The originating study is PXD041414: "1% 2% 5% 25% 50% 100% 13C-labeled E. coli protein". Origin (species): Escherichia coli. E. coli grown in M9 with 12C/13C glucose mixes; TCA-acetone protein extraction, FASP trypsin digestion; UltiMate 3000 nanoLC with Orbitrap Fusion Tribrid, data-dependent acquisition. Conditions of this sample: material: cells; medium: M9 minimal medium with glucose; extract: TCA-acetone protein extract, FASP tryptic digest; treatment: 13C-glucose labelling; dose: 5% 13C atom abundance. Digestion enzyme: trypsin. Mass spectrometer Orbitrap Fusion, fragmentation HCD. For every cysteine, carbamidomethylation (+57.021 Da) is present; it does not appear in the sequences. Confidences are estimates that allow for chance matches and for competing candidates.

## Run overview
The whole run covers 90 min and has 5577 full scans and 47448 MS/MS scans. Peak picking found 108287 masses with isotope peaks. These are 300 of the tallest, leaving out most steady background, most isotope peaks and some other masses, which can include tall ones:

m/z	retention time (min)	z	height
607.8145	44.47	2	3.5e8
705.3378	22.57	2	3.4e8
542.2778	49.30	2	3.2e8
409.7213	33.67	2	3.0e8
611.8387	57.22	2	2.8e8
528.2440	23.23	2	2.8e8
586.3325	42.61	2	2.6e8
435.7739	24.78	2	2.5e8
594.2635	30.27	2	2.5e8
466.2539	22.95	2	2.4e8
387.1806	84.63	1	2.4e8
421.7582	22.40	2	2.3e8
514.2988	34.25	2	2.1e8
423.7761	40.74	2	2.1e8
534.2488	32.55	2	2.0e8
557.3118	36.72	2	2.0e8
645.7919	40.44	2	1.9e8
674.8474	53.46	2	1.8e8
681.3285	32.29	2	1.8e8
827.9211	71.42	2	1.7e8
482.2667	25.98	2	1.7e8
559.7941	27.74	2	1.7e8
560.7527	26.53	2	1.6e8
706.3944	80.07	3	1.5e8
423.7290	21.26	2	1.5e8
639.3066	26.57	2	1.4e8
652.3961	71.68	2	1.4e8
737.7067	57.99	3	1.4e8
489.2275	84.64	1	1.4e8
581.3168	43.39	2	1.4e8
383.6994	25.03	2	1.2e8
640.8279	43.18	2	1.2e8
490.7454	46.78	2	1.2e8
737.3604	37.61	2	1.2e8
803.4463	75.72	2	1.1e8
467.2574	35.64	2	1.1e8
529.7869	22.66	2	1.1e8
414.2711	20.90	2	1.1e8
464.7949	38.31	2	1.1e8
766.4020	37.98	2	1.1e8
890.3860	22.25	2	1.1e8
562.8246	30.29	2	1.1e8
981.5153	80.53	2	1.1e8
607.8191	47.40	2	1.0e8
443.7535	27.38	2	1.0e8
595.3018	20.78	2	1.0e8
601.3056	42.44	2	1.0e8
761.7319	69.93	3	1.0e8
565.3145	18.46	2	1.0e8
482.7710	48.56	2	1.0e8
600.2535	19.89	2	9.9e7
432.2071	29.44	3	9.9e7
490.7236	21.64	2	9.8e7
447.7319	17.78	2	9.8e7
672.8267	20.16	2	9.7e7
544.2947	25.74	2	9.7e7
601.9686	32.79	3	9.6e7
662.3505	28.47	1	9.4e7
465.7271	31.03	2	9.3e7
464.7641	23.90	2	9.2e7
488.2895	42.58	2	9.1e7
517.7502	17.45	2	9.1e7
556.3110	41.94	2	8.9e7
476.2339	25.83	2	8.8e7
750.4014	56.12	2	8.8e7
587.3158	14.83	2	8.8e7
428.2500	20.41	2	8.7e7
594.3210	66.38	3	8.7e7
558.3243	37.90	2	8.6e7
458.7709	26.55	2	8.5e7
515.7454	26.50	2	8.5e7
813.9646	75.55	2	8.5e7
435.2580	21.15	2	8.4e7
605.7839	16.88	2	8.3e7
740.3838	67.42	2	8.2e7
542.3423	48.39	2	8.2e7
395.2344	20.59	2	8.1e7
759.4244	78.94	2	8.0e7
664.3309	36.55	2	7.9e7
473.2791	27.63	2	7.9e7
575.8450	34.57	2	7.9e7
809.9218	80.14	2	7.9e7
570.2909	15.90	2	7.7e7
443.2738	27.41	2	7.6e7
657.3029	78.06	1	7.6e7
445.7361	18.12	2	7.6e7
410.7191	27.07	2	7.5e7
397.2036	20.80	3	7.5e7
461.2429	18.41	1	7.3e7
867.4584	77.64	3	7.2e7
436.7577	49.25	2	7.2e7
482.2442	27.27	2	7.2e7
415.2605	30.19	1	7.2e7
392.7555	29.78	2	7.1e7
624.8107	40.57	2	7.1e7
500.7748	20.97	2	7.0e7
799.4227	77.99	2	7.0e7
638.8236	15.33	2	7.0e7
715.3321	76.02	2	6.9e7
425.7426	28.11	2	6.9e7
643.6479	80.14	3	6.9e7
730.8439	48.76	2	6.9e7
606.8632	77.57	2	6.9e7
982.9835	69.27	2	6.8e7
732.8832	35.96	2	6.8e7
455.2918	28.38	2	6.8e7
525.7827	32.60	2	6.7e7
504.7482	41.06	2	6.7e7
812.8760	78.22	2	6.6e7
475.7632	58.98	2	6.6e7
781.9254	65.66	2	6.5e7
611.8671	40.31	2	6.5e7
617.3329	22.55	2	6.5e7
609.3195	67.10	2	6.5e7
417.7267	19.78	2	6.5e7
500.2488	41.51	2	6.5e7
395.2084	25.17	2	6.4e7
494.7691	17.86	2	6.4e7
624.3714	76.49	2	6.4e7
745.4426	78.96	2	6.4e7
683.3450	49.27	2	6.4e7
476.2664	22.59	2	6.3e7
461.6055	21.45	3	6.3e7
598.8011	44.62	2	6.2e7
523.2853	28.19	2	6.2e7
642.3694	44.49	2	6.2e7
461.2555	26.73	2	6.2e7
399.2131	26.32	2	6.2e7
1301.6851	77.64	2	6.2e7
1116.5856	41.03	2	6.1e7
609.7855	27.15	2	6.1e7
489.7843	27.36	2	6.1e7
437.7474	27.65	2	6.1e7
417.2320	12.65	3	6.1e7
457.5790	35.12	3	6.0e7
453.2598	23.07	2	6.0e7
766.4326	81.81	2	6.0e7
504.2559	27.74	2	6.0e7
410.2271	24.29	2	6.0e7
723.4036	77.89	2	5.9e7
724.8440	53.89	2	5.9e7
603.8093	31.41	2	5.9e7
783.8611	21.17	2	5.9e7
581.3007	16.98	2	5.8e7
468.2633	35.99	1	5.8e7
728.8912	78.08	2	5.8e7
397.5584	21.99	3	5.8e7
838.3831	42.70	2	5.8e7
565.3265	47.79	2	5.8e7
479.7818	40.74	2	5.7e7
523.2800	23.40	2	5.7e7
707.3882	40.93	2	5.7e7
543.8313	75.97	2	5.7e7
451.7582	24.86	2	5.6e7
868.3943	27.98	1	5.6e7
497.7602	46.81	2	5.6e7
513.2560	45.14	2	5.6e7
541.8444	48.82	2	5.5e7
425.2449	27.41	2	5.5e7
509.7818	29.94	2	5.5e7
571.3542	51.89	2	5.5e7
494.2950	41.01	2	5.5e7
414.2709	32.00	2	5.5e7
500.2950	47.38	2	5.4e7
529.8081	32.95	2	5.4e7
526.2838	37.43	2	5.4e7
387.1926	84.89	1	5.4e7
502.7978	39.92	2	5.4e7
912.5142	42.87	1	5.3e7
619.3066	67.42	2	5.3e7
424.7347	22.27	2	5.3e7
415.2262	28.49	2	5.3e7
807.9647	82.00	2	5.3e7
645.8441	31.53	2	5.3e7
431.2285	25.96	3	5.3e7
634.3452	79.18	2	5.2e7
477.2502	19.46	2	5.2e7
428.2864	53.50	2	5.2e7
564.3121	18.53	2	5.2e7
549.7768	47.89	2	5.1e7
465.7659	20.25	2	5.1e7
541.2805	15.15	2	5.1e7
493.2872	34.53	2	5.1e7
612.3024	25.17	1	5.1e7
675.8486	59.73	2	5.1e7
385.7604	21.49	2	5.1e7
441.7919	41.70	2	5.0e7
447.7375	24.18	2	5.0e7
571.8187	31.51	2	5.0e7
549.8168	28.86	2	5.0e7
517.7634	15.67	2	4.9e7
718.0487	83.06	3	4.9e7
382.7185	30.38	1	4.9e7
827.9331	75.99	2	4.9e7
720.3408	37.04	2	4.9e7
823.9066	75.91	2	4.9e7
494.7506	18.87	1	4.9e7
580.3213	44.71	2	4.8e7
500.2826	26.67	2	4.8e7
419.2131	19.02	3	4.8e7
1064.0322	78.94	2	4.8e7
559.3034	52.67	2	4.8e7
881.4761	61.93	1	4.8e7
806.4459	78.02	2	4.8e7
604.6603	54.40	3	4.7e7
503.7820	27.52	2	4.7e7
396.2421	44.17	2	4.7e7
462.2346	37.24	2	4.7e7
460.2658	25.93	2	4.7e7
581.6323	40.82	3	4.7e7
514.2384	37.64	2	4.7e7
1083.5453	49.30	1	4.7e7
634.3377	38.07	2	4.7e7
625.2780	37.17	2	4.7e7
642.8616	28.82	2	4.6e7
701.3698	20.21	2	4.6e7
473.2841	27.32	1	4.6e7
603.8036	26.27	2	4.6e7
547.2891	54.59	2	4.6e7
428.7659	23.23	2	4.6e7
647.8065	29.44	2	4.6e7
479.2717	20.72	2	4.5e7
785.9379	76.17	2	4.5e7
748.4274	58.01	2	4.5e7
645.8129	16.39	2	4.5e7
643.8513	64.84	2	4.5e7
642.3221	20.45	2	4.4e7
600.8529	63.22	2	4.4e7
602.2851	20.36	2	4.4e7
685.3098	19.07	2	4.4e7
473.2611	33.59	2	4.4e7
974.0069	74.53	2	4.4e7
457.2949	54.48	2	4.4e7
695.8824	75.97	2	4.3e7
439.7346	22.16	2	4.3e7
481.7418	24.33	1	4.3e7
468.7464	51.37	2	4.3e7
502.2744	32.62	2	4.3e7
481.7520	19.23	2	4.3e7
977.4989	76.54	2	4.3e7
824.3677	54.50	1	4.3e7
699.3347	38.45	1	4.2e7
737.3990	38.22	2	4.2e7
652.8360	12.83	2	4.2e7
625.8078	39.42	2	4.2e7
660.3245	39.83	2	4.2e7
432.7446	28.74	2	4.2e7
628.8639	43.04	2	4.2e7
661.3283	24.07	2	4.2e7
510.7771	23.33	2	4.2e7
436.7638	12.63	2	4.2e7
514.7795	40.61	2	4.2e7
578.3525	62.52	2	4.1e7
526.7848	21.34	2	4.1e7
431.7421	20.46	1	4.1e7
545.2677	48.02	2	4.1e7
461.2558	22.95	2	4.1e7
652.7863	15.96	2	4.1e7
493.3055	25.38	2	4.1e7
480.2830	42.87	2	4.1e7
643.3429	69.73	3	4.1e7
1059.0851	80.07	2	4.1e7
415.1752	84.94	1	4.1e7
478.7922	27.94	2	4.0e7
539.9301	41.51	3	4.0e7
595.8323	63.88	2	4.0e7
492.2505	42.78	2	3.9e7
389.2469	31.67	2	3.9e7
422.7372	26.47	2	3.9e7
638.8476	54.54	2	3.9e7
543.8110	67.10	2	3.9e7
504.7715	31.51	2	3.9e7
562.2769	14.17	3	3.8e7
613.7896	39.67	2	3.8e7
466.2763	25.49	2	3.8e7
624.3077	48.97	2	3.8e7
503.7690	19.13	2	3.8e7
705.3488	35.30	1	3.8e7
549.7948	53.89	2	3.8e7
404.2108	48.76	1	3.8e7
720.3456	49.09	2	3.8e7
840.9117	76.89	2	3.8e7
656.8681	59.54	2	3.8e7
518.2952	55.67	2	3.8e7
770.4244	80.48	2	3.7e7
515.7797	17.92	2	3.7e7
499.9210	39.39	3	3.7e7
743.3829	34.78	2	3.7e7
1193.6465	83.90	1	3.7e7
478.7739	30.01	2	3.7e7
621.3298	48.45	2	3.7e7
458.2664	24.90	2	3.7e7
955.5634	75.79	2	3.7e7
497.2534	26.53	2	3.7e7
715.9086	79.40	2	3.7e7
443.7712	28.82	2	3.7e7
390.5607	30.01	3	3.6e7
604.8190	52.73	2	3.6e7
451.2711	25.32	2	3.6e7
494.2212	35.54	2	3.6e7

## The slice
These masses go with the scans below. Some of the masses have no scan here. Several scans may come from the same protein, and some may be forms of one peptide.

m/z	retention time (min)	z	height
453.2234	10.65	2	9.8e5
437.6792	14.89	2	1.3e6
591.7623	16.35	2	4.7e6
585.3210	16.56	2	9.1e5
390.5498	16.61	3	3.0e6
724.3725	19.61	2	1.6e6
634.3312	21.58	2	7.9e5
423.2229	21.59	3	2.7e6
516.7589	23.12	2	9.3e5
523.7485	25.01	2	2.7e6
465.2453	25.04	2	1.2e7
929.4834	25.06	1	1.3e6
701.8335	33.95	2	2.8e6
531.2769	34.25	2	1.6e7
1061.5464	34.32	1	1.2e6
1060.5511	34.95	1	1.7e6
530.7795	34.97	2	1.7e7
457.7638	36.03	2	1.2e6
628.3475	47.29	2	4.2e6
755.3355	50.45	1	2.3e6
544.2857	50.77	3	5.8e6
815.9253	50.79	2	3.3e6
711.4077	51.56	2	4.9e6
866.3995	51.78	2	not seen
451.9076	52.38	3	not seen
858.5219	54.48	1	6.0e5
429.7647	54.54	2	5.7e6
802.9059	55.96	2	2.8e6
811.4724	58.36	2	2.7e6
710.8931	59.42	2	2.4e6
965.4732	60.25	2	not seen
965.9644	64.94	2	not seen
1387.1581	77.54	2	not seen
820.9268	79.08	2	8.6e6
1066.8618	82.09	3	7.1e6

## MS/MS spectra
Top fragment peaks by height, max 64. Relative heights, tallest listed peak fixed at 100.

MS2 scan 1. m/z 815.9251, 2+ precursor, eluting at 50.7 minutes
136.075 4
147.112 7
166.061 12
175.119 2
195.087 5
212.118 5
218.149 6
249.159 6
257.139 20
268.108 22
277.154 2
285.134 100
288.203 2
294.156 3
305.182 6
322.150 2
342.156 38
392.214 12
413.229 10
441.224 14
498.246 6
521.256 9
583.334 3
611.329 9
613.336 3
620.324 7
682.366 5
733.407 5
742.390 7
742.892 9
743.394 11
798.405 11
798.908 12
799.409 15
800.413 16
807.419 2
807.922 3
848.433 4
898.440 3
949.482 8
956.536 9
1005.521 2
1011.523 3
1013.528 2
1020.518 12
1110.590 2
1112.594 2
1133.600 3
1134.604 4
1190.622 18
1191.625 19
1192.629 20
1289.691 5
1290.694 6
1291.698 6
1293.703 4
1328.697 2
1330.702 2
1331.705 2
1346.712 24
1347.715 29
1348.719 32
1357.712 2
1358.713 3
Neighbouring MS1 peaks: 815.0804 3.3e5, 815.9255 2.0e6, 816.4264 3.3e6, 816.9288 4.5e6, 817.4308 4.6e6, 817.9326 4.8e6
What each peak is:
y1	147.112
y2	218.149
y3	305.182
y4	392.214
y5	521.256
y6	620.324
y7	733.407
y8	848.433
y9	949.482
y10	1020.518
y11	1133.600
y12	1190.622
y13	1289.691
y14	1346.712
y15++	742.390
b2	285.134
b3	342.156
b4	441.224
b5	498.246
b6	611.329
b7	682.366
b9	898.440
b10	1011.523
b11	1110.590
y14-H2O	1328.697
a2	257.139
a4	413.229
a6	583.334
internal HG	195.087
internal HGV	294.156
y15++ 13C	742.892
y15++ 13C2	743.394
y11 13C	1134.604
y12 13C	1191.625
y12 13C2	1192.629
y13 13C	1290.694
y13 13C2	1291.698
y14 13C	1347.715
y14 13C2	1348.719
Suggested sequence: FHGVGLATDIVESSAK (0.99)
Source protein: 2-isopropylmalate synthase (leuA, P09151)

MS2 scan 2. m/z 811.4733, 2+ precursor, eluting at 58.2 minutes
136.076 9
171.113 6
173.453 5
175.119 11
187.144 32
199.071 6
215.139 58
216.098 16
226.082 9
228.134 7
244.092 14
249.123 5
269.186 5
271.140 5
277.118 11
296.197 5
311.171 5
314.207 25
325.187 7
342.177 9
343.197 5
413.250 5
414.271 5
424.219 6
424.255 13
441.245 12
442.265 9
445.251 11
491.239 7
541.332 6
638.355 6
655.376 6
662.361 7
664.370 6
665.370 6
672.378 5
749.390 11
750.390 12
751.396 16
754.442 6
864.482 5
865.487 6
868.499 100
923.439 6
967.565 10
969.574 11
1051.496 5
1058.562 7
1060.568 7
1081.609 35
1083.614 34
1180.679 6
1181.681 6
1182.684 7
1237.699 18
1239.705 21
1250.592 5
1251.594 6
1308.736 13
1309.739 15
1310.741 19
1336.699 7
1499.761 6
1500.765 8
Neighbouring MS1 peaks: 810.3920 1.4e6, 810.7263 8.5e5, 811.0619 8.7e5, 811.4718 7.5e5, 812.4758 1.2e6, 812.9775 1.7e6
What each peak is:
y1	175.119
y5	445.251
y7	672.378
y9	868.499
y10	967.565
y11	1081.609
y12	1180.679
y13	1237.699
y14	1308.736
b2	215.139
b3	314.207
b5	442.265
b6	541.332
b7	655.376
b8	754.442
b3-H2O	296.197
b5-H2O	424.255
b7-NH3	638.355
a2	187.144
a5	414.271
internal VA	171.113
internal VQ	228.134
internal GVN	271.140
internal NVP	311.171
internal PVQ	325.187
internal AGVN	342.177
y12 13C	1181.681
y12 13C2	1182.684
y14 13C	1309.739
y14 13C2	1310.741
Suggested sequence: TLVAGVNVPVQVGGGVR (0.99)
Source protein: 1-(5-phosphoribosyl)-5-[(5-phosphoribosylamino)methylideneamino] imidazole-4-carboxamide isomerase (hisA, P10371)

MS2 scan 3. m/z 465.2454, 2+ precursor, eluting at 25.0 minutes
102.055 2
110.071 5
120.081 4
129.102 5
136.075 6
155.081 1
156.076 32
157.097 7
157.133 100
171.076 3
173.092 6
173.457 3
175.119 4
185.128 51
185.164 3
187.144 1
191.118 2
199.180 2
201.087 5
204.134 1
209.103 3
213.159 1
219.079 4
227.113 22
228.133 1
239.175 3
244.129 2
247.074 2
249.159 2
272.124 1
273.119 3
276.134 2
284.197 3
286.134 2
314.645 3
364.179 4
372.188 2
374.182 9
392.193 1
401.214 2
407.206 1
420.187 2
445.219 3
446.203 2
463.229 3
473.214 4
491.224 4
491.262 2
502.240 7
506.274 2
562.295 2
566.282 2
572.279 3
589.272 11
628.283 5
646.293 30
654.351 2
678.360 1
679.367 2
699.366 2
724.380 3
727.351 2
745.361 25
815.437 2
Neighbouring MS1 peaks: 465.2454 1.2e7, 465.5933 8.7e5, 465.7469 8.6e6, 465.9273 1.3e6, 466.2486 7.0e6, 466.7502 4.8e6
What each peak is:
y1	156.076
y2	227.113
y3	374.182
y4	445.219
y5	502.240
y6	589.272
y7	646.293
y8	745.361
b2	185.128
b3	284.197
y2-H2O	209.103
y6-H2O++	286.134
y7-H2O	628.283
y7-H2O++	314.645
y8-H2O	727.351
y8-H2O++	364.179
a2	157.133
internal VG-CO	129.102
internal VG	157.097
internal IV-CO	185.164
internal IV	213.159
internal VGS	244.129
internal GSGA	273.119
internal GAF	276.134
imm(H)	110.071
imm(F)	120.081
Suggested sequence: AIVGSGAFAH (0.99)
Source protein: 2-isopropylmalate synthase (leuA, P09151)

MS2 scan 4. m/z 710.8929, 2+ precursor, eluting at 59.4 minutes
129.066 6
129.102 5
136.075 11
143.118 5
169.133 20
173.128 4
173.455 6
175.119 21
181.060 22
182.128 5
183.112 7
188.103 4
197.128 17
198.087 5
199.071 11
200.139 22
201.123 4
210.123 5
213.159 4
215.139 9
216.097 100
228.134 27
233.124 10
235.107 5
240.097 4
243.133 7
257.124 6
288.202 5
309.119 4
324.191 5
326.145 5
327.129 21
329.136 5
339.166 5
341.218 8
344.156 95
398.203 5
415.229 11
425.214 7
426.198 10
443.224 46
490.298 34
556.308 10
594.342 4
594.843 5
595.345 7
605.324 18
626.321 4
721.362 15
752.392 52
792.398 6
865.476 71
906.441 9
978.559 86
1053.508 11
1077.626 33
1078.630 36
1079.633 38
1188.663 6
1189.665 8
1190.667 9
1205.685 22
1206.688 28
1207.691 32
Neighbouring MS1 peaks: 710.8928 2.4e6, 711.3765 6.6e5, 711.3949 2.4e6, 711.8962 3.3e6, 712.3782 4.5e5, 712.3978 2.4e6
What each peak is:
y1	175.119
y2	288.202
y4	490.298
y5	605.324
y6	752.392
y7	865.476
y8	978.559
y9	1077.626
y10	1205.685
b2	216.097
b3	344.156
b4	443.224
b5	556.308
y10-NH3	1188.663
y10-H2O++	594.342
b2-H2O	198.087
b2-NH3	199.071
b3-H2O	326.145
b3-NH3	327.129
b4-H2O	425.214
b4-NH3	426.198
a2	188.103
a4	415.229
internal TL-H2O	197.128
internal QV-CO	200.139
internal VI	213.159
internal TL	215.139
internal QV	228.134
internal QQ	257.124
internal QVI	341.218
y10-H2O++ 13C	594.843
y10-H2O++ 13C2	595.345
y9 13C	1078.630
y9 13C2	1079.633
y10-NH3 13C	1189.665
y10-NH3 13C2	1190.667
y10 13C	1206.688
y10 13C2	1207.691
Suggested sequence: SQQVIIFDTTLR (0.99)
Source protein: 2-isopropylmalate synthase (leuA, P09151)
Probable co-eluting peptide: GIPVFNAPFSNTR [z=2] - y6 721.362, y7 792.398, y8 906.441, y9 1053.508

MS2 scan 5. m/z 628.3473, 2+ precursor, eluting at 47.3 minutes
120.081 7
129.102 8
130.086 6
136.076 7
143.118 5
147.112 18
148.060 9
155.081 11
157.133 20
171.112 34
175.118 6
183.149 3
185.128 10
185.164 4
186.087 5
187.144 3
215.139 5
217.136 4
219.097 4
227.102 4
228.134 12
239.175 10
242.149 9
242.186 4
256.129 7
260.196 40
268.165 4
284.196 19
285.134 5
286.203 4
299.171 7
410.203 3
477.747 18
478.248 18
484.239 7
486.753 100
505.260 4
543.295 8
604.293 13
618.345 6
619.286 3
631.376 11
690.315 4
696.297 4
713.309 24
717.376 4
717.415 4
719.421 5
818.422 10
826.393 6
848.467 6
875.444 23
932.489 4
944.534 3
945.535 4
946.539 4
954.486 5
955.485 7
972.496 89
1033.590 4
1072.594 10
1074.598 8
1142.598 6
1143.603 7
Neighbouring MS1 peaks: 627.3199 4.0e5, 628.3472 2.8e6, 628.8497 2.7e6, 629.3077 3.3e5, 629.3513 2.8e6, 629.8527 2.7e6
What each peak is:
y1	147.112
y2	260.196
y5	604.293
y6	717.376
y7	818.422
y8	875.444
y9	972.496
y9++	486.753
y10++	543.295
y11	1142.598
b2	171.112
b3	284.196
y1-H2O	129.102
y1-NH3	130.086
y2-H2O	242.186
y9-H2O	954.486
y9-H2O++	477.747
a2	143.118
internal PG	155.081
internal TI-CO	187.144
internal TI	215.139
internal PGT	256.129
internal GLP	268.165
internal PGTID	484.239
y9-H2O++ 13C	478.248
y11 13C	1143.603
Suggested sequence: IGLPGTIDNDIK (0.99)
Source protein: ATP-dependent 6-phosphofructokinase isozyme 1 (pfkA, P0A797)

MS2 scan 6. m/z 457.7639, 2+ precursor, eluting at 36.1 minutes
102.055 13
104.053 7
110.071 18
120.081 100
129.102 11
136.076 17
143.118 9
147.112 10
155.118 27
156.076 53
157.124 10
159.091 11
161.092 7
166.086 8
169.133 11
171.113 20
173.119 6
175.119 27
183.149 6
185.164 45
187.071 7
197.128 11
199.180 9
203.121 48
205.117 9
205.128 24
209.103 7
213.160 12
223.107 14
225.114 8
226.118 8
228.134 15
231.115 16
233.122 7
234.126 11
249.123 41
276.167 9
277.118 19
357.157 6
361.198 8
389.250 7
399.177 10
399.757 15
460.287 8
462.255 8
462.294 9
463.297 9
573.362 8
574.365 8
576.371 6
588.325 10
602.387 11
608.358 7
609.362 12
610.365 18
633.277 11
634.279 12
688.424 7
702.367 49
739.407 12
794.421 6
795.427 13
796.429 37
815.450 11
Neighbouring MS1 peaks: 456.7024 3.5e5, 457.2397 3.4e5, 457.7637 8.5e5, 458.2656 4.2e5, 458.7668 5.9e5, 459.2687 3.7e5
What each peak is:
y1	175.119
y2	361.198
y4	588.325
y5	702.367
y6	815.450
b2	213.160
a2	185.164
imm(W)	159.091
Suggested sequence: VLNNIWR (0.75)
Source protein: 2-isopropylmalate synthase (leuA, P09151), if the peptide is right

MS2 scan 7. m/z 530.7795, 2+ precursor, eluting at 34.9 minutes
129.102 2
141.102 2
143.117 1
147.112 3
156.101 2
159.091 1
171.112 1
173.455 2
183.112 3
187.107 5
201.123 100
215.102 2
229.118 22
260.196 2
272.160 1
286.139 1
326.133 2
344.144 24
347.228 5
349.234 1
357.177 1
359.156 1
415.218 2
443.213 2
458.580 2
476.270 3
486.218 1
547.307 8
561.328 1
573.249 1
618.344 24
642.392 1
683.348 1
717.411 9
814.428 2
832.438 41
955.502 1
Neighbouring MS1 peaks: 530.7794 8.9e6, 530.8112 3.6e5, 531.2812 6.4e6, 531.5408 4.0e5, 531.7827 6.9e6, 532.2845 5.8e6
What each peak is:
y1	147.112
y2	260.196
y3	347.228
y4	476.270
y5	547.307
y6	618.344
y7	717.411
y8	832.438
b2	229.118
b3	344.144
b4	443.213
y1-H2O	129.102
y8-H2O	814.428
b3-H2O	326.133
a2	201.123
a4	415.218
internal VA-CO	143.117
internal VA	171.112
internal DV-CO	187.107
internal DV	215.102
internal DVA	286.139
internal DVAA	357.177
internal AAES	359.156
Suggested sequence: DIDVAAESLK (0.99)
Source protein: 2-isopropylmalate synthase (leuA, P09151)

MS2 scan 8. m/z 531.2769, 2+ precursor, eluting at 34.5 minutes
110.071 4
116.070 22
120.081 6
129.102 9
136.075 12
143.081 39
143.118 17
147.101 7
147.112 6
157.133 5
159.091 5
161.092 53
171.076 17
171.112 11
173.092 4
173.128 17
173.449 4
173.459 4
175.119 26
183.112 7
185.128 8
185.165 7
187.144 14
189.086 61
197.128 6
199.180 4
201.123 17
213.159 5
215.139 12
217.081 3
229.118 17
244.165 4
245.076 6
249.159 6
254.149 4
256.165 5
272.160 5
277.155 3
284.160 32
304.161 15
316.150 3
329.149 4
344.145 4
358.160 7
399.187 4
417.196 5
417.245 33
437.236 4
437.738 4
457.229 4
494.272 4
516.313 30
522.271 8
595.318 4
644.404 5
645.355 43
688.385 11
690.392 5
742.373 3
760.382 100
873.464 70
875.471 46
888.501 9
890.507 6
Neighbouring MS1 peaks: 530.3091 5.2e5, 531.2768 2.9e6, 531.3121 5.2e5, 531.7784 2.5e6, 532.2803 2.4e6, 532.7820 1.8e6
What each peak is:
y1	175.119
y2	304.161
y3	417.245
y4	516.313
y5	645.355
y6	760.382
y7	873.464
y7++	437.236
b2	189.086
b4	417.196
y6-H2O	742.373
b2-H2O	171.076
b3-H2O	284.160
b4-H2O	399.187
a2	161.092
precursor-H2O++	522.271
internal VI-CO	185.165
internal TL-CO	187.144
internal TL-H2O	197.128
internal LD-CO	201.123
internal VI	213.159
internal TL	215.139
internal DE-CO	217.081
internal LD	229.118
internal DE	245.076
internal DEV	344.145
internal LDE	358.160
internal LDEV	457.229
y7++ 13C	437.738
Suggested sequence: STLDEVIER (0.99)
Source protein: 2-isopropylmalate synthase (leuA, P09151)

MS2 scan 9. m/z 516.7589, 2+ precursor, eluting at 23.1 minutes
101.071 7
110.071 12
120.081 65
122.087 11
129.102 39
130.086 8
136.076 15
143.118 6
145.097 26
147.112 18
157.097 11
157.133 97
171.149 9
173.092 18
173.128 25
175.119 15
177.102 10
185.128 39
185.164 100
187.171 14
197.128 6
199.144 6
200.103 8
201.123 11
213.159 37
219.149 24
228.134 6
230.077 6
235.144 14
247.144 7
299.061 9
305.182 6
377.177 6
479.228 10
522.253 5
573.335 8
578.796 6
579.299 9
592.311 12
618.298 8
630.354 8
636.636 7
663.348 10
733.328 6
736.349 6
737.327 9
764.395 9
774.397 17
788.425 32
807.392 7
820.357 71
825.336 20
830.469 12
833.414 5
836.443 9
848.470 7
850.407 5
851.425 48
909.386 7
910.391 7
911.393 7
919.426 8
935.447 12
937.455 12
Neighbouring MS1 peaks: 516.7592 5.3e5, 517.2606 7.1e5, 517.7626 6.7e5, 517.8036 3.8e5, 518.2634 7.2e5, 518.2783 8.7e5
What each peak is:
y1	175.119
y4	618.298
y5	733.328
y6	820.357
y7	919.426
b2	213.159
a2	185.164
imm(Q)	101.071
Suggested sequence: LVSDEWQR (0.99)
Source protein: ABC transporter ATP-binding protein ModF (modF, P31060)

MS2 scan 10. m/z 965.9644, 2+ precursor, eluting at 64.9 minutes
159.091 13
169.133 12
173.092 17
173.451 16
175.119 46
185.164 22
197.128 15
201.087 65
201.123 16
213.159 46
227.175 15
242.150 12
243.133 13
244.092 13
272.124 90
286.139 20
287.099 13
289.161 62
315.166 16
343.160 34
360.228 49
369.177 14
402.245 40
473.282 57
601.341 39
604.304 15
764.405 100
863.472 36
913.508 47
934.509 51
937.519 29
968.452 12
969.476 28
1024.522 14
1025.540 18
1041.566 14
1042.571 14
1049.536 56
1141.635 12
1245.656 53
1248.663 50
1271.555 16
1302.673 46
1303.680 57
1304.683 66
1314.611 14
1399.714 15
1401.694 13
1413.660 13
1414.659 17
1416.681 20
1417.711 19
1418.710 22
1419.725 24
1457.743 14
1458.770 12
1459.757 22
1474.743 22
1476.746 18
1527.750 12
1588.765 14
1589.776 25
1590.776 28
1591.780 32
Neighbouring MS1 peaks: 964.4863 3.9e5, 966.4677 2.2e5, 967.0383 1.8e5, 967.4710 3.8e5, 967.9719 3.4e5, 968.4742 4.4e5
What each peak is:
y1	175.119
y2	289.161
y3	402.245
y4	473.282
y5	601.341
y6	764.405
y7	863.472
y8	934.509
y9	1049.536
y11	1245.656
y12	1302.673
y13	1417.711
y15	1588.765
b2	201.087
b3	272.124
b4	343.160
a2	173.092
a4	315.166
internal PV-CO	169.133
internal PV	197.128
internal VDA	286.139
internal NGN[Deamidated]	287.099
internal N[Deamidated]GPV	369.177
y12 13C	1303.680
y12 13C2	1304.683
y13 13C	1418.710
y13 13C2	1419.725
y15 13C	1589.776
y15 13C2	1590.776
y15 13C3	1591.780
Suggested sequence: AEAANGN[Deamidated]GPVDAVYQAINR (0.95)
Source protein: 2-isopropylmalate synthase (leuA, P09151)

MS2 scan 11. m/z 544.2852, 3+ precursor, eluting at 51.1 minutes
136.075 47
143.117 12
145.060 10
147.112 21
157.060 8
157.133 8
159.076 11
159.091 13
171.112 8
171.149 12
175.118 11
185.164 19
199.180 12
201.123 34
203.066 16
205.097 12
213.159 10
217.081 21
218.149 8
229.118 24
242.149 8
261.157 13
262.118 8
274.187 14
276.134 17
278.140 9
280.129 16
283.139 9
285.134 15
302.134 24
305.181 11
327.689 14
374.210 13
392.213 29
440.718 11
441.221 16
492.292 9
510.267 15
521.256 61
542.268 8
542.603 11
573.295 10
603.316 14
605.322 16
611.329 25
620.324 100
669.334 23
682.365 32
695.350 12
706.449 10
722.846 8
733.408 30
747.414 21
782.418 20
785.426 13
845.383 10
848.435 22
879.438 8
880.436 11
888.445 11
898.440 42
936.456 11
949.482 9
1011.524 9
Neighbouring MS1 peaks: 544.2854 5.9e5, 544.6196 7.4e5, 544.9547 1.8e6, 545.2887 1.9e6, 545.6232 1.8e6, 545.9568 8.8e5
Same neutral mass as scan 1, in a different charge state and at about the same time. Recurring here: that scan's y2, y3, y4, y5, y6, y7, y8 and y9.
What each peak is:
y1	147.112
y2	218.149
y3	305.181
y4	392.213
y5	521.256
y6	620.324
y7	733.408
y8	848.435
y9	949.482
b2	285.134
b4	441.221
b6	611.329
b7	682.365
b9	898.440
b10	1011.524
y2-NH3	201.123
b9-H2O	880.436
b9-H2O++	440.718
internal GL-CO	143.117
internal SA	159.076
internal GL	171.112
internal IV-CO	185.164
internal IV	213.159
internal TD	217.081
internal DI	229.118
internal GLA	242.149
Suggested sequence: FHGVGLATDIVESSAK (0.99)
Source protein: 2-isopropylmalate synthase (leuA, P09151)

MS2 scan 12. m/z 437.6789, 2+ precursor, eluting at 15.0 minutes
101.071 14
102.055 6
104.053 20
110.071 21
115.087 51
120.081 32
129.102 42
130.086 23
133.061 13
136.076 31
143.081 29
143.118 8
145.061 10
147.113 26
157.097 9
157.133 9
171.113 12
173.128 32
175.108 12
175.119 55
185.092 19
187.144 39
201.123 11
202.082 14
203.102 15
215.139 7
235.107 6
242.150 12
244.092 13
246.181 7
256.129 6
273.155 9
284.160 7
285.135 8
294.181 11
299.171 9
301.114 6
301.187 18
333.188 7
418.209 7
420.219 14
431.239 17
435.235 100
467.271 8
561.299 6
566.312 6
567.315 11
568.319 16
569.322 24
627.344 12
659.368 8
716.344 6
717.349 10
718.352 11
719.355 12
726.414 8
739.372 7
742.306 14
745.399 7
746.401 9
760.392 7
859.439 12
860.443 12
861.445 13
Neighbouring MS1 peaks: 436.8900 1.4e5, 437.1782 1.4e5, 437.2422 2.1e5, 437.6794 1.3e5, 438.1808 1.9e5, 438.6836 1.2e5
What each peak is:
y1	147.113
y6	742.306
y1-H2O	129.102
y1-NH3	130.086
imm(E)	102.055
imm(M)	104.053
imm(Y)	136.076
Suggested sequence: MDEMGYK as its M+1 isotope (0.30)
Source protein: 2-isopropylmalate synthase (leuA, P09151), if the peptide is right

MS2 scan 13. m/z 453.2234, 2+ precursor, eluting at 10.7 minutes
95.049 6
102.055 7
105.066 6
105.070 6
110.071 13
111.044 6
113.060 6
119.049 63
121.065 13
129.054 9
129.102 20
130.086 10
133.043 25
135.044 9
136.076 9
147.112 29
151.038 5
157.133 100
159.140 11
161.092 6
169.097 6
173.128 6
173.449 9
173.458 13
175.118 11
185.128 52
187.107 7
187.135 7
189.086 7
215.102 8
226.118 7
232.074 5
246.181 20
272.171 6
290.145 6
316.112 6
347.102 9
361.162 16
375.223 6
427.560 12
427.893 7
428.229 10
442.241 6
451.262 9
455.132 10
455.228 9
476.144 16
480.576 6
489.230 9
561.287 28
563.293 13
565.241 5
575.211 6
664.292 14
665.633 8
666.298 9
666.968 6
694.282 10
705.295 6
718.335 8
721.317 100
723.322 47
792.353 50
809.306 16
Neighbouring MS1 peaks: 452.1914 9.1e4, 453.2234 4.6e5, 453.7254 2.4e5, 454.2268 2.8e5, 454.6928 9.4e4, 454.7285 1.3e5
What each peak is:
y1	147.112
y2	246.181
y3	375.223
y5	561.287
y6	721.317
y6++	361.162
y7	792.353
b2	185.128
y1-H2O	129.102
y1-NH3	130.086
a2	157.133
internal AC	232.074
internal GEE	316.112
internal CGE	347.102
internal CGEE	476.144
imm(E)	102.055
imm(C(cam))	133.043
Suggested sequence: LACGEEVK (0.99)
Source protein: 2-isopropylmalate synthase (leuA, P09151)

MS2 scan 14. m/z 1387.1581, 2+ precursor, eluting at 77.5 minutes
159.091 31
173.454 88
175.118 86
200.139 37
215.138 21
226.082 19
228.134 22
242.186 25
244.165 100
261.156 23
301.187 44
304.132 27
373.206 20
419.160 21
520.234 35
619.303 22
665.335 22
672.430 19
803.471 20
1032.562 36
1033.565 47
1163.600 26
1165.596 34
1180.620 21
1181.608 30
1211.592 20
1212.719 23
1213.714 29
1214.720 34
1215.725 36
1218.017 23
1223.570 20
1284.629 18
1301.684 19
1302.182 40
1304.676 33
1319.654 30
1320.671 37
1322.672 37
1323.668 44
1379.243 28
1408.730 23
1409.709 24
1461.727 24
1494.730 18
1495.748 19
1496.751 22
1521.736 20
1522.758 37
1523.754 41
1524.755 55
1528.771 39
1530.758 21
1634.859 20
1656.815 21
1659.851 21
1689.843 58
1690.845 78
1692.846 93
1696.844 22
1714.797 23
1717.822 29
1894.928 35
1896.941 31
What each peak is:
y1	175.118
y12	1319.654
y16	1689.843
b3	304.132
b4	419.160
y16 13C	1690.845
Suggested sequence: M[Oxidation]GVDVMEVGFPVSSPGDFESVQTIAR as its M+3 isotope (0.60)
Source protein: 2-isopropylmalate synthase (leuA, P09151), if the peptide is right

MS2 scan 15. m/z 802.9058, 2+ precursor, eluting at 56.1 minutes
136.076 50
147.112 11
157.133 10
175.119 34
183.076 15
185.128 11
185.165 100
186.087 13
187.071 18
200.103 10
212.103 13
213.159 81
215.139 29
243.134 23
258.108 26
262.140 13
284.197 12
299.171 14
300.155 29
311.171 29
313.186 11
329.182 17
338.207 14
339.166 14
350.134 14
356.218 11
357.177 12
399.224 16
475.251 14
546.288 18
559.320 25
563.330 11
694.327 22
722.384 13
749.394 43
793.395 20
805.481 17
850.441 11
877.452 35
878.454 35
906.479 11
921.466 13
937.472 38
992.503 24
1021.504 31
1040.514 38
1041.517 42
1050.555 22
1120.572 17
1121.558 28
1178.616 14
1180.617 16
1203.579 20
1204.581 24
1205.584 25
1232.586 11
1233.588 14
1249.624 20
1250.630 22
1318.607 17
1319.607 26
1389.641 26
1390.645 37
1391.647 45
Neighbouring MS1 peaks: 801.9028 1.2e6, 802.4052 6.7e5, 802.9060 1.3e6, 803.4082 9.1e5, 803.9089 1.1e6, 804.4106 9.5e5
What each peak is:
y1	175.119
y6	694.327
y7	793.395
y8	906.479
y9	1021.504
y10	1120.572
b2	187.071
b3	300.155
b4	357.177
b4-H2O	339.166
a4	329.182
imm(Y)	136.076
Suggested sequence: DALGQVDIVANYNGR (0.99)
Source protein: 2-isopropylmalate synthase (leuA, P09151)

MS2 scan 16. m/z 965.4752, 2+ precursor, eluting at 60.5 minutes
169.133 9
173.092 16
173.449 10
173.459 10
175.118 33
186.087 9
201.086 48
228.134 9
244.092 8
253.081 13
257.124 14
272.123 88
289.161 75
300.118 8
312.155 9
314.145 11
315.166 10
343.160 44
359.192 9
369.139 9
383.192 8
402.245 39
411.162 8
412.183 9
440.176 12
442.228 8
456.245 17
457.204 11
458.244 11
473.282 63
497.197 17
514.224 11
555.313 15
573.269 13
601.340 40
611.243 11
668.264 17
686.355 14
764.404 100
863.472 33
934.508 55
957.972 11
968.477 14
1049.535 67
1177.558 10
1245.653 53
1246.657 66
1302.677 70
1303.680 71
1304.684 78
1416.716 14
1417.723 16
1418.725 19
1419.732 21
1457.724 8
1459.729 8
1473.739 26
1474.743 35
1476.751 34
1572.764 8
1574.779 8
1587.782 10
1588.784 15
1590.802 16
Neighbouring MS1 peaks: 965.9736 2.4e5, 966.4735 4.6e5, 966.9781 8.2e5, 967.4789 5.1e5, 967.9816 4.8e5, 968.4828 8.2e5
Relative to scan 10, the neutral mass is about 0.98 Da lighter. The peaks in common include scan 10's y4, y5, y6, y7, y8, y9, y11 and y12. Shifted by that mass: that scan's y13 to 1416.716, y15 to 1587.782.
What each peak is:
y1	175.118
y2	289.161
y3	402.245
y4	473.282
y5	601.340
y6	764.404
y7	863.472
y8	934.508
y9	1049.535
y11	1245.653
y12	1302.677
y13	1416.716
y14	1473.739
y15	1587.782
b2	201.086
b3	272.123
b4	343.160
b5	457.204
b6	514.224
b5-NH3	440.176
b6-NH3	497.197
b7-NH3	611.243
b8-NH3	668.264
a2	173.092
a4	315.166
internal AN	186.087
internal IN	228.134
internal AAN	257.124
internal PVD	312.155
internal AANG	314.145
internal PVDA	383.192
y11 13C	1246.657
y12 13C	1303.680
y12 13C2	1304.684
y13 13C	1417.723
y13 13C2	1418.725
y13 13C3	1419.732
y14 13C	1474.743
y15 13C	1588.784
Suggested sequence: AEAANGNGPVDAVYQAINR (0.99)
Source protein: 2-isopropylmalate synthase (leuA, P09151)

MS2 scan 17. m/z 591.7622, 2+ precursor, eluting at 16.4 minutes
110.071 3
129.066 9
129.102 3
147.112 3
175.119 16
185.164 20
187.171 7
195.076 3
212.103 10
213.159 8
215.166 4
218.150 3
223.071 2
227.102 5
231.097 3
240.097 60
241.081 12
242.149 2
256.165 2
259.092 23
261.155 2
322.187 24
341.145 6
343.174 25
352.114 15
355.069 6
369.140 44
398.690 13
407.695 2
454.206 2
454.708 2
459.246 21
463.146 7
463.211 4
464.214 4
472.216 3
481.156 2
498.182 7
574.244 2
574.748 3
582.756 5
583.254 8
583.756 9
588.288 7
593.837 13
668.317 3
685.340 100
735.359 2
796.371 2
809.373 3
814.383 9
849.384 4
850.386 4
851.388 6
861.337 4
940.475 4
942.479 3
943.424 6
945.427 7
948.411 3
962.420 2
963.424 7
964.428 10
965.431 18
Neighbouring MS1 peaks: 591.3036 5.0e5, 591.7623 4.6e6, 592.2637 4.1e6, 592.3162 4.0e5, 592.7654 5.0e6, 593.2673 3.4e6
What each peak is:
y1	175.119
y2	322.187
y3	459.246
y4	588.288
y5	685.340
y5++	343.174
y6	814.383
y6++	407.695
y7	943.424
y7++	472.216
b2	240.097
b3	369.140
b4	498.182
b7	861.337
y5-NH3	668.317
y6-H2O	796.371
y6-H2O++	398.690
y7-H2O++	463.211
b2-NH3	223.071
b3-NH3	352.114
b4-NH3	481.156
a2	212.103
a3	341.145
precursor-H2O++	582.756
precursor-NH3++	583.254
internal EP	227.102
internal EE-CO	231.097
internal EE-H2O	241.081
internal EE	259.092
imm(H)	110.071
precursor-NH3++ 13C	583.756
Suggested sequence: [Gln->pyro-Glu]-QQEEPEHFR (0.99)
Source protein: 2-isopropylmalate synthase (leuA, P09151)

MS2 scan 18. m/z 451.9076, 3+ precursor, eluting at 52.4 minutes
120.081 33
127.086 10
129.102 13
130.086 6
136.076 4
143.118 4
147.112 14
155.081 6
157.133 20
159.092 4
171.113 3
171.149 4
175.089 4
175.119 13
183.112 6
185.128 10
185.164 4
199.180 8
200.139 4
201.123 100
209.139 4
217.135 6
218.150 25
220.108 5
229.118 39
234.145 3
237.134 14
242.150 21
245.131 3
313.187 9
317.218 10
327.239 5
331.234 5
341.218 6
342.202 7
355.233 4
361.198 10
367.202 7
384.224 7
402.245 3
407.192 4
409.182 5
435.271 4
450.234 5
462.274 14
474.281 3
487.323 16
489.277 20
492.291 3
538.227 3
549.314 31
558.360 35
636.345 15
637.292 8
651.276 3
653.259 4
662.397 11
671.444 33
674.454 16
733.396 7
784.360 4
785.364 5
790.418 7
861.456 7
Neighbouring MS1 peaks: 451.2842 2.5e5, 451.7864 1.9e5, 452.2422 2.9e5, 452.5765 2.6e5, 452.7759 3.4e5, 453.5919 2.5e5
What each peak is:
y1	175.119
y2	361.198
y3	474.281
b4++	220.108
a2	175.089
imm(W)	159.092
Suggested sequence: AMVHVLNN[Deamidated]IWR (0.15); alternatively AMVHVLN[Deamidated]NIWR (0.10); alternatively MDNFLALTLTSK (0.10)
Source protein: 2-isopropylmalate synthase (leuA, P09151), if the peptide is right

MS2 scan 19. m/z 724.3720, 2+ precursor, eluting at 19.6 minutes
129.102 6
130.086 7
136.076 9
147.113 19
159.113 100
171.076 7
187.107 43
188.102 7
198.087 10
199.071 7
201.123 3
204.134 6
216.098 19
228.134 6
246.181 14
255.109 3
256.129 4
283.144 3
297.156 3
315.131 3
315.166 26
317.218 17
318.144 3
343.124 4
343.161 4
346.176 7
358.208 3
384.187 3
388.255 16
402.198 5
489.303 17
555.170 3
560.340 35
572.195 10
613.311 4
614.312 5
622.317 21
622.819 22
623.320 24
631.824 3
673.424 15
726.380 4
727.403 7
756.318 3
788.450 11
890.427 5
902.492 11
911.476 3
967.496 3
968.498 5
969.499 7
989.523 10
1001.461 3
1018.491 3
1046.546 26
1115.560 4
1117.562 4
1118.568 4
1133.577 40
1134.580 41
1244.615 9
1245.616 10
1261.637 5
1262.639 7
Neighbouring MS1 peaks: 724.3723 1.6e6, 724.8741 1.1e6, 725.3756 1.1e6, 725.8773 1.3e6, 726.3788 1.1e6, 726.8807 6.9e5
What each peak is:
y1	147.113
y2	246.181
y3	317.218
y4	388.255
y5	489.303
y6	560.340
y7	673.424
y8	788.450
y9	902.492
y10	989.523
y11	1046.546
y12	1133.577
y13	1261.637
b2	187.107
b3	315.166
b4	402.198
y1-H2O	129.102
y1-NH3	130.086
y12-H2O	1115.560
y13-NH3	1244.615
y13-H2O++	622.317
b3-H2O	297.156
b4-H2O	384.187
a2	159.113
internal QS-CO	188.102
internal QS-H2O	198.087
internal QS	216.098
internal VQ	228.134
internal NDI	343.161
y13-H2O++ 13C	622.819
y13-H2O++ 13C2	623.320
y12 13C	1134.580
y13-NH3 13C	1245.616
y13 13C	1262.639
Suggested sequence: SVQSGSNDIATAAVK (0.99)
Source protein: 2-isopropylmalate synthase (leuA, P09151)

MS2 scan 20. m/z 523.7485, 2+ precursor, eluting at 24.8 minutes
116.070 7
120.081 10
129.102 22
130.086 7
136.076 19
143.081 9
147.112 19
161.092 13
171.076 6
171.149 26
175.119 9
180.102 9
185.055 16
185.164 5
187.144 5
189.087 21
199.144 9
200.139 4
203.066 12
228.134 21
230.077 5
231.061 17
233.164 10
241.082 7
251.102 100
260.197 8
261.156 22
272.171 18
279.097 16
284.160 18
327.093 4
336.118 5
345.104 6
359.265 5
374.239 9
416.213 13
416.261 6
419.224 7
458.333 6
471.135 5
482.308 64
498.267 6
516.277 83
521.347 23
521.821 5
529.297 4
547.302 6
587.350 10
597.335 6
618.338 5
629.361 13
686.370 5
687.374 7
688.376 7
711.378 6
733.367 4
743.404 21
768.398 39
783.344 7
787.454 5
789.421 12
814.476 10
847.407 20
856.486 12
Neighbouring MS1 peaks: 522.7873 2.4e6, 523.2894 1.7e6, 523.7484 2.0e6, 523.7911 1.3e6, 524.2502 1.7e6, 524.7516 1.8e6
What each peak is:
y1	175.119
y2	272.171
y4	482.308
y5	597.335
y6	711.378
y7	768.398
b2	279.097
b3	336.118
a2	251.102
imm(Y)	136.076
Suggested sequence: DYGNDPLPR (0.99)
Source protein: 1-(5-phosphoribosyl)-5-[(5-phosphoribosylamino)methylideneamino] imidazole-4-carboxamide isomerase (hisA, P10371)
Probable co-eluting peptide: STLNIPGTGGK [z=2] - y1 147.112, b2 189.087, y3 261.156, b4 416.213, y5 419.224, y6 516.277, b5 529.297, y7 629.361, y8 743.404, y9 856.486

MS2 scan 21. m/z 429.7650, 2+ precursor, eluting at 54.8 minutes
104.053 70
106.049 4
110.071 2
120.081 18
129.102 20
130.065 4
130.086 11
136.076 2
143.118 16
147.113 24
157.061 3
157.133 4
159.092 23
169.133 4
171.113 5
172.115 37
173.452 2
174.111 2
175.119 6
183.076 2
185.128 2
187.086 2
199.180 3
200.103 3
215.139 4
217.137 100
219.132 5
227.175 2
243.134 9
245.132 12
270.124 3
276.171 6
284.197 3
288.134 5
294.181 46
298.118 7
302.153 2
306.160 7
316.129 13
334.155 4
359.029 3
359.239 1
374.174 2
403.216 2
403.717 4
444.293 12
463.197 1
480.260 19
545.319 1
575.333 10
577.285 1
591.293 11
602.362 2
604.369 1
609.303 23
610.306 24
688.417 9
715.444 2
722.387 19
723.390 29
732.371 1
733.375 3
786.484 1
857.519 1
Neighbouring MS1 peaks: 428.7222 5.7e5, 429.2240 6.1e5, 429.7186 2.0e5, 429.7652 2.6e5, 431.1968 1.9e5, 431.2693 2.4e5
What each peak is:
y1	175.119
y4	444.293
y5	575.333
y6	688.417
b2	171.113
b3	284.197
a2	143.118
imm(M)	104.053
Suggested sequence: GILMGLVR (0.95)
Source protein: Glutathione S-transferase GstB (gstB, P0ACA7)

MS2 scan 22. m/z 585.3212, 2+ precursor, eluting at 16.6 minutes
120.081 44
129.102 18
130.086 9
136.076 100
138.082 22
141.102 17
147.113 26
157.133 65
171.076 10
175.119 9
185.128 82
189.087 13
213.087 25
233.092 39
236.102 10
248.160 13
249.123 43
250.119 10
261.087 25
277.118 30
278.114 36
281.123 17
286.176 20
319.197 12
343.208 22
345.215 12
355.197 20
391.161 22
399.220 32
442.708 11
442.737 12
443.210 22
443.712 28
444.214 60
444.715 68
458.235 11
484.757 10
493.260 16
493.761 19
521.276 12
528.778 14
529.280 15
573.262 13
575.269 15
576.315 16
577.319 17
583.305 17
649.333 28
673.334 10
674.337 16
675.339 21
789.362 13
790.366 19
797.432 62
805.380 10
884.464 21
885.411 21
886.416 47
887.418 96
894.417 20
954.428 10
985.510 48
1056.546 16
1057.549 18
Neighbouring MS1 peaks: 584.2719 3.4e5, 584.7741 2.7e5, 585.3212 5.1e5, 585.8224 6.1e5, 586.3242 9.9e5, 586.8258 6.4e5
What each peak is:
y1	147.113
y2	248.160
y3	319.197
y7	797.432
y7++	399.220
y8	884.464
y8++	442.737
y9	985.510
y9++	493.260
y10	1056.546
y10++	528.778
b2	185.128
b3	286.176
y1-H2O	129.102
y1-NH3	130.086
b4-H2O	355.197
a2	157.133
precursor-H2O++	576.315
y9++ 13C	493.761
y10++ 13C	529.280
y10 13C	1057.549
Suggested sequence: IATSPMHIATK (0.99)
Source protein: 2-isopropylmalate synthase (leuA, P09151)

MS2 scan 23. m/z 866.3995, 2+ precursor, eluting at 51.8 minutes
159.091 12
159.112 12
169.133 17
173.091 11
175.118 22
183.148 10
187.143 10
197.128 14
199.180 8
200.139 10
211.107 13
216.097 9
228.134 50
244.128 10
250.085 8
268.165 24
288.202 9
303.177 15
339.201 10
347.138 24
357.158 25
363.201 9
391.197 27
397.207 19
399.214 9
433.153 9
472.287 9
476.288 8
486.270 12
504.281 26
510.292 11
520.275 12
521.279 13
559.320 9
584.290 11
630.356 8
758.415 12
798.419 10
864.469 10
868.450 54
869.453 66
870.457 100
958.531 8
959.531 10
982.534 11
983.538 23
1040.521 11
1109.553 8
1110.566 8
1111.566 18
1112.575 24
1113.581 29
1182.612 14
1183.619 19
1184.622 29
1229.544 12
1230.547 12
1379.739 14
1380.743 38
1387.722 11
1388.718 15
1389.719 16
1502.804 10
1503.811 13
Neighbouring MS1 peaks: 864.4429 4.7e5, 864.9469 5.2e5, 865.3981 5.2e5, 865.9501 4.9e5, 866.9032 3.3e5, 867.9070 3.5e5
What each peak is:
y1	175.118
y5	584.290
y7	798.419
y9	1040.521
y10	1111.566
b3	433.153
y7-NH3++	391.197
imm(W)	159.091
y10 13C	1112.575
y10 13C2	1113.581
Suggested sequence: WMDWANQTLSNAHR as its M+2 isotope (0.85)
Source protein: Glutathione S-transferase GstB (gstB, P0ACA7)

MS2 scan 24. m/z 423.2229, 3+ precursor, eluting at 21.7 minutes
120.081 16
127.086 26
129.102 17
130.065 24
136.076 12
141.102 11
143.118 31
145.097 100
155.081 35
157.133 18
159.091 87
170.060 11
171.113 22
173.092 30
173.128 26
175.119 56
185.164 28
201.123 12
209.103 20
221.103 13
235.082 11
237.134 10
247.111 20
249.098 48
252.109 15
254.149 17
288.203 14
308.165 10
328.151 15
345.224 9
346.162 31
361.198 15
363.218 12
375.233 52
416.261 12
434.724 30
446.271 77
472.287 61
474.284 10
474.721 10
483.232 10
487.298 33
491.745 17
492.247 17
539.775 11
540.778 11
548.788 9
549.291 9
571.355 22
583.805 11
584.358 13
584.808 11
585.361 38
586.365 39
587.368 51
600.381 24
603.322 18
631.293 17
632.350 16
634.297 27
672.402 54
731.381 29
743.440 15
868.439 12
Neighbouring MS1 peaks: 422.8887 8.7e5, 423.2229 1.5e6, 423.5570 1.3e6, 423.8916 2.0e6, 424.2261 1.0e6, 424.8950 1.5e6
What each peak is:
y1	175.119
y2	361.198
y3	474.284
y4	603.322
y5	731.381
y6	868.439
y6++	434.724
y7++	491.745
y9++	583.805
b2	173.092
y7-NH3++	483.232
y8-NH3++	539.775
b2-H2O	155.081
a2	145.097
imm(W)	159.091
y7++ 13C	492.247
Suggested sequence: TAINHQEIWR (0.99)
Source protein: 2-isopropylmalate synthase (leuA, P09151)

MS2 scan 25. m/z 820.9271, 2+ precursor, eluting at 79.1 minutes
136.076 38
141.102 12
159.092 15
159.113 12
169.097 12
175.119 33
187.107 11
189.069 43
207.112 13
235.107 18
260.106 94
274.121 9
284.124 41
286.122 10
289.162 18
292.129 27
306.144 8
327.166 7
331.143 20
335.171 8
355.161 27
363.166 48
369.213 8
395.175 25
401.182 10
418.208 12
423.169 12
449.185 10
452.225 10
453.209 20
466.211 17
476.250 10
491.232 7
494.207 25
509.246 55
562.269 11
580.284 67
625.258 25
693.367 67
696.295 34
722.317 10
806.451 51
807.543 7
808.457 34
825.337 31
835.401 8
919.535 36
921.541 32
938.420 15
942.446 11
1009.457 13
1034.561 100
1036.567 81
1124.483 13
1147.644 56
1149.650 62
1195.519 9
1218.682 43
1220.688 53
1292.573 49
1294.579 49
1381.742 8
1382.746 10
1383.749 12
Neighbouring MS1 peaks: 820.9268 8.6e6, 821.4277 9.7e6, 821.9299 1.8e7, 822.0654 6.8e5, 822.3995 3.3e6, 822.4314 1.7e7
What each peak is:
y1	175.119
y3	289.162
y4	452.225
y5	509.246
y6	580.284
y7	693.367
y8	806.451
y9	919.535
y10	1034.561
y11	1147.644
y12	1218.682
y13	1381.742
b2	189.069
b3	260.106
b4	423.169
b5	494.207
b7	722.317
b8	835.401
a4	395.175
a5	466.211
internal AY-CO	207.112
internal AY	235.107
internal GAY	292.129
internal AYA	306.144
internal GAYA	363.166
imm(Y)	136.076
y13 13C	1382.746
y13 13C2	1383.749
Suggested sequence: MGAYAIDLLLAGYGGR (0.99)
Source protein: ATP-dependent 6-phosphofructokinase isozyme 1 (pfkA, P0A797)

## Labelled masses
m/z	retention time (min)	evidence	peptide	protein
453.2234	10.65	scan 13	LACGEEVK	leuA
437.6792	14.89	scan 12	MDEMGYK as its M+1 isotope (only a guess)	leuA, if the peptide is right
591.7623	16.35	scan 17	[Gln->pyro-Glu]-QQEEPEHFR	leuA
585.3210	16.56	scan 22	IATSPMHIATK	leuA
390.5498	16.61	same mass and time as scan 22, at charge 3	IATSPMHIATK	leuA
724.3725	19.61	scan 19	SVQSGSNDIATAAVK	leuA
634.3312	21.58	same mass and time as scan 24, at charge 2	TAINHQEIWR	leuA
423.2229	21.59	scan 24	TAINHQEIWR	leuA
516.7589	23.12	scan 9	LVSDEWQR	modF
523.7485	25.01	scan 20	DYGNDPLPR	hisA
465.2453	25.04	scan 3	AIVGSGAFAH	leuA
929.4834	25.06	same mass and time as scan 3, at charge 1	AIVGSGAFAH	leuA
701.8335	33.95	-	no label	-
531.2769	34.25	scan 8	STLDEVIER	leuA
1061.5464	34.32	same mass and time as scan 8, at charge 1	STLDEVIER	leuA
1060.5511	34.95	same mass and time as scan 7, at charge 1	DIDVAAESLK	leuA
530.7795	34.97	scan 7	DIDVAAESLK	leuA
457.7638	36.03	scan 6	VLNNIWR (uncertain)	leuA, if the peptide is right
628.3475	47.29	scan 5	IGLPGTIDNDIK	pfkA
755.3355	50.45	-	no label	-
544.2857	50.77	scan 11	FHGVGLATDIVESSAK	leuA
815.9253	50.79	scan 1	FHGVGLATDIVESSAK	leuA
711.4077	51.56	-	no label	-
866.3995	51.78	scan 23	WMDWANQTLSNAHR as its M+2 isotope	gstB
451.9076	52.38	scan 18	AMVHVLNN[Deamidated]IWR (only a guess)	leuA, if the peptide is right
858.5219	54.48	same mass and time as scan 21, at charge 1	GILMGLVR	gstB
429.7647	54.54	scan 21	GILMGLVR	gstB
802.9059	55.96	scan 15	DALGQVDIVANYNGR	leuA
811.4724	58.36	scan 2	TLVAGVNVPVQVGGGVR	hisA
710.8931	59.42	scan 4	SQQVIIFDTTLR	leuA
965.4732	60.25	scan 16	AEAANGNGPVDAVYQAINR	leuA
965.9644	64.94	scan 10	AEAANGN[Deamidated]GPVDAVYQAINR	leuA
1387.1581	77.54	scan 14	M[Oxidation]GVDVMEVGFPVSSPGDFESVQTIAR as its M+3 isotope (uncertain)	leuA, if the peptide is right
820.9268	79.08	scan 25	MGAYAIDLLLAGYGGR	pfkA
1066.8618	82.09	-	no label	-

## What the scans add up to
- Scans 1, 3, 4, 7, 8, 10, 11, 13, 15, 16, 17, 19, 22 and 24: 12 peptides of 2-isopropylmalate synthase (leuA, P09151). These scans cover residues 2-13, 80-89, 100-110, 113-121, 259-268, 286-295, 384-392, 397-438, 459-473 and 475-490 of its 523 residues. Scans 6, 12, 14 and 18 may belong here too.
- Scans 2 and 20: 2 peptides of 1-(5-phosphoribosyl)-5-[(5-phosphoribosylamino)methylideneamino] imidazole-4-carboxamide isomerase (hisA, P10371). These scans cover residues 26-34 and 67-83 of its 245 residues.
- Scans 5 and 25: 2 peptides of ATP-dependent 6-phosphofructokinase isozyme 1 (pfkA, P0A797). These scans cover residues 121-132 and 268-283 of its 320 residues.
- Scans 21 and 23: 2 peptides of Glutathione S-transferase GstB (gstB, P0ACA7). These scans cover residues 98-119 of its 208 residues.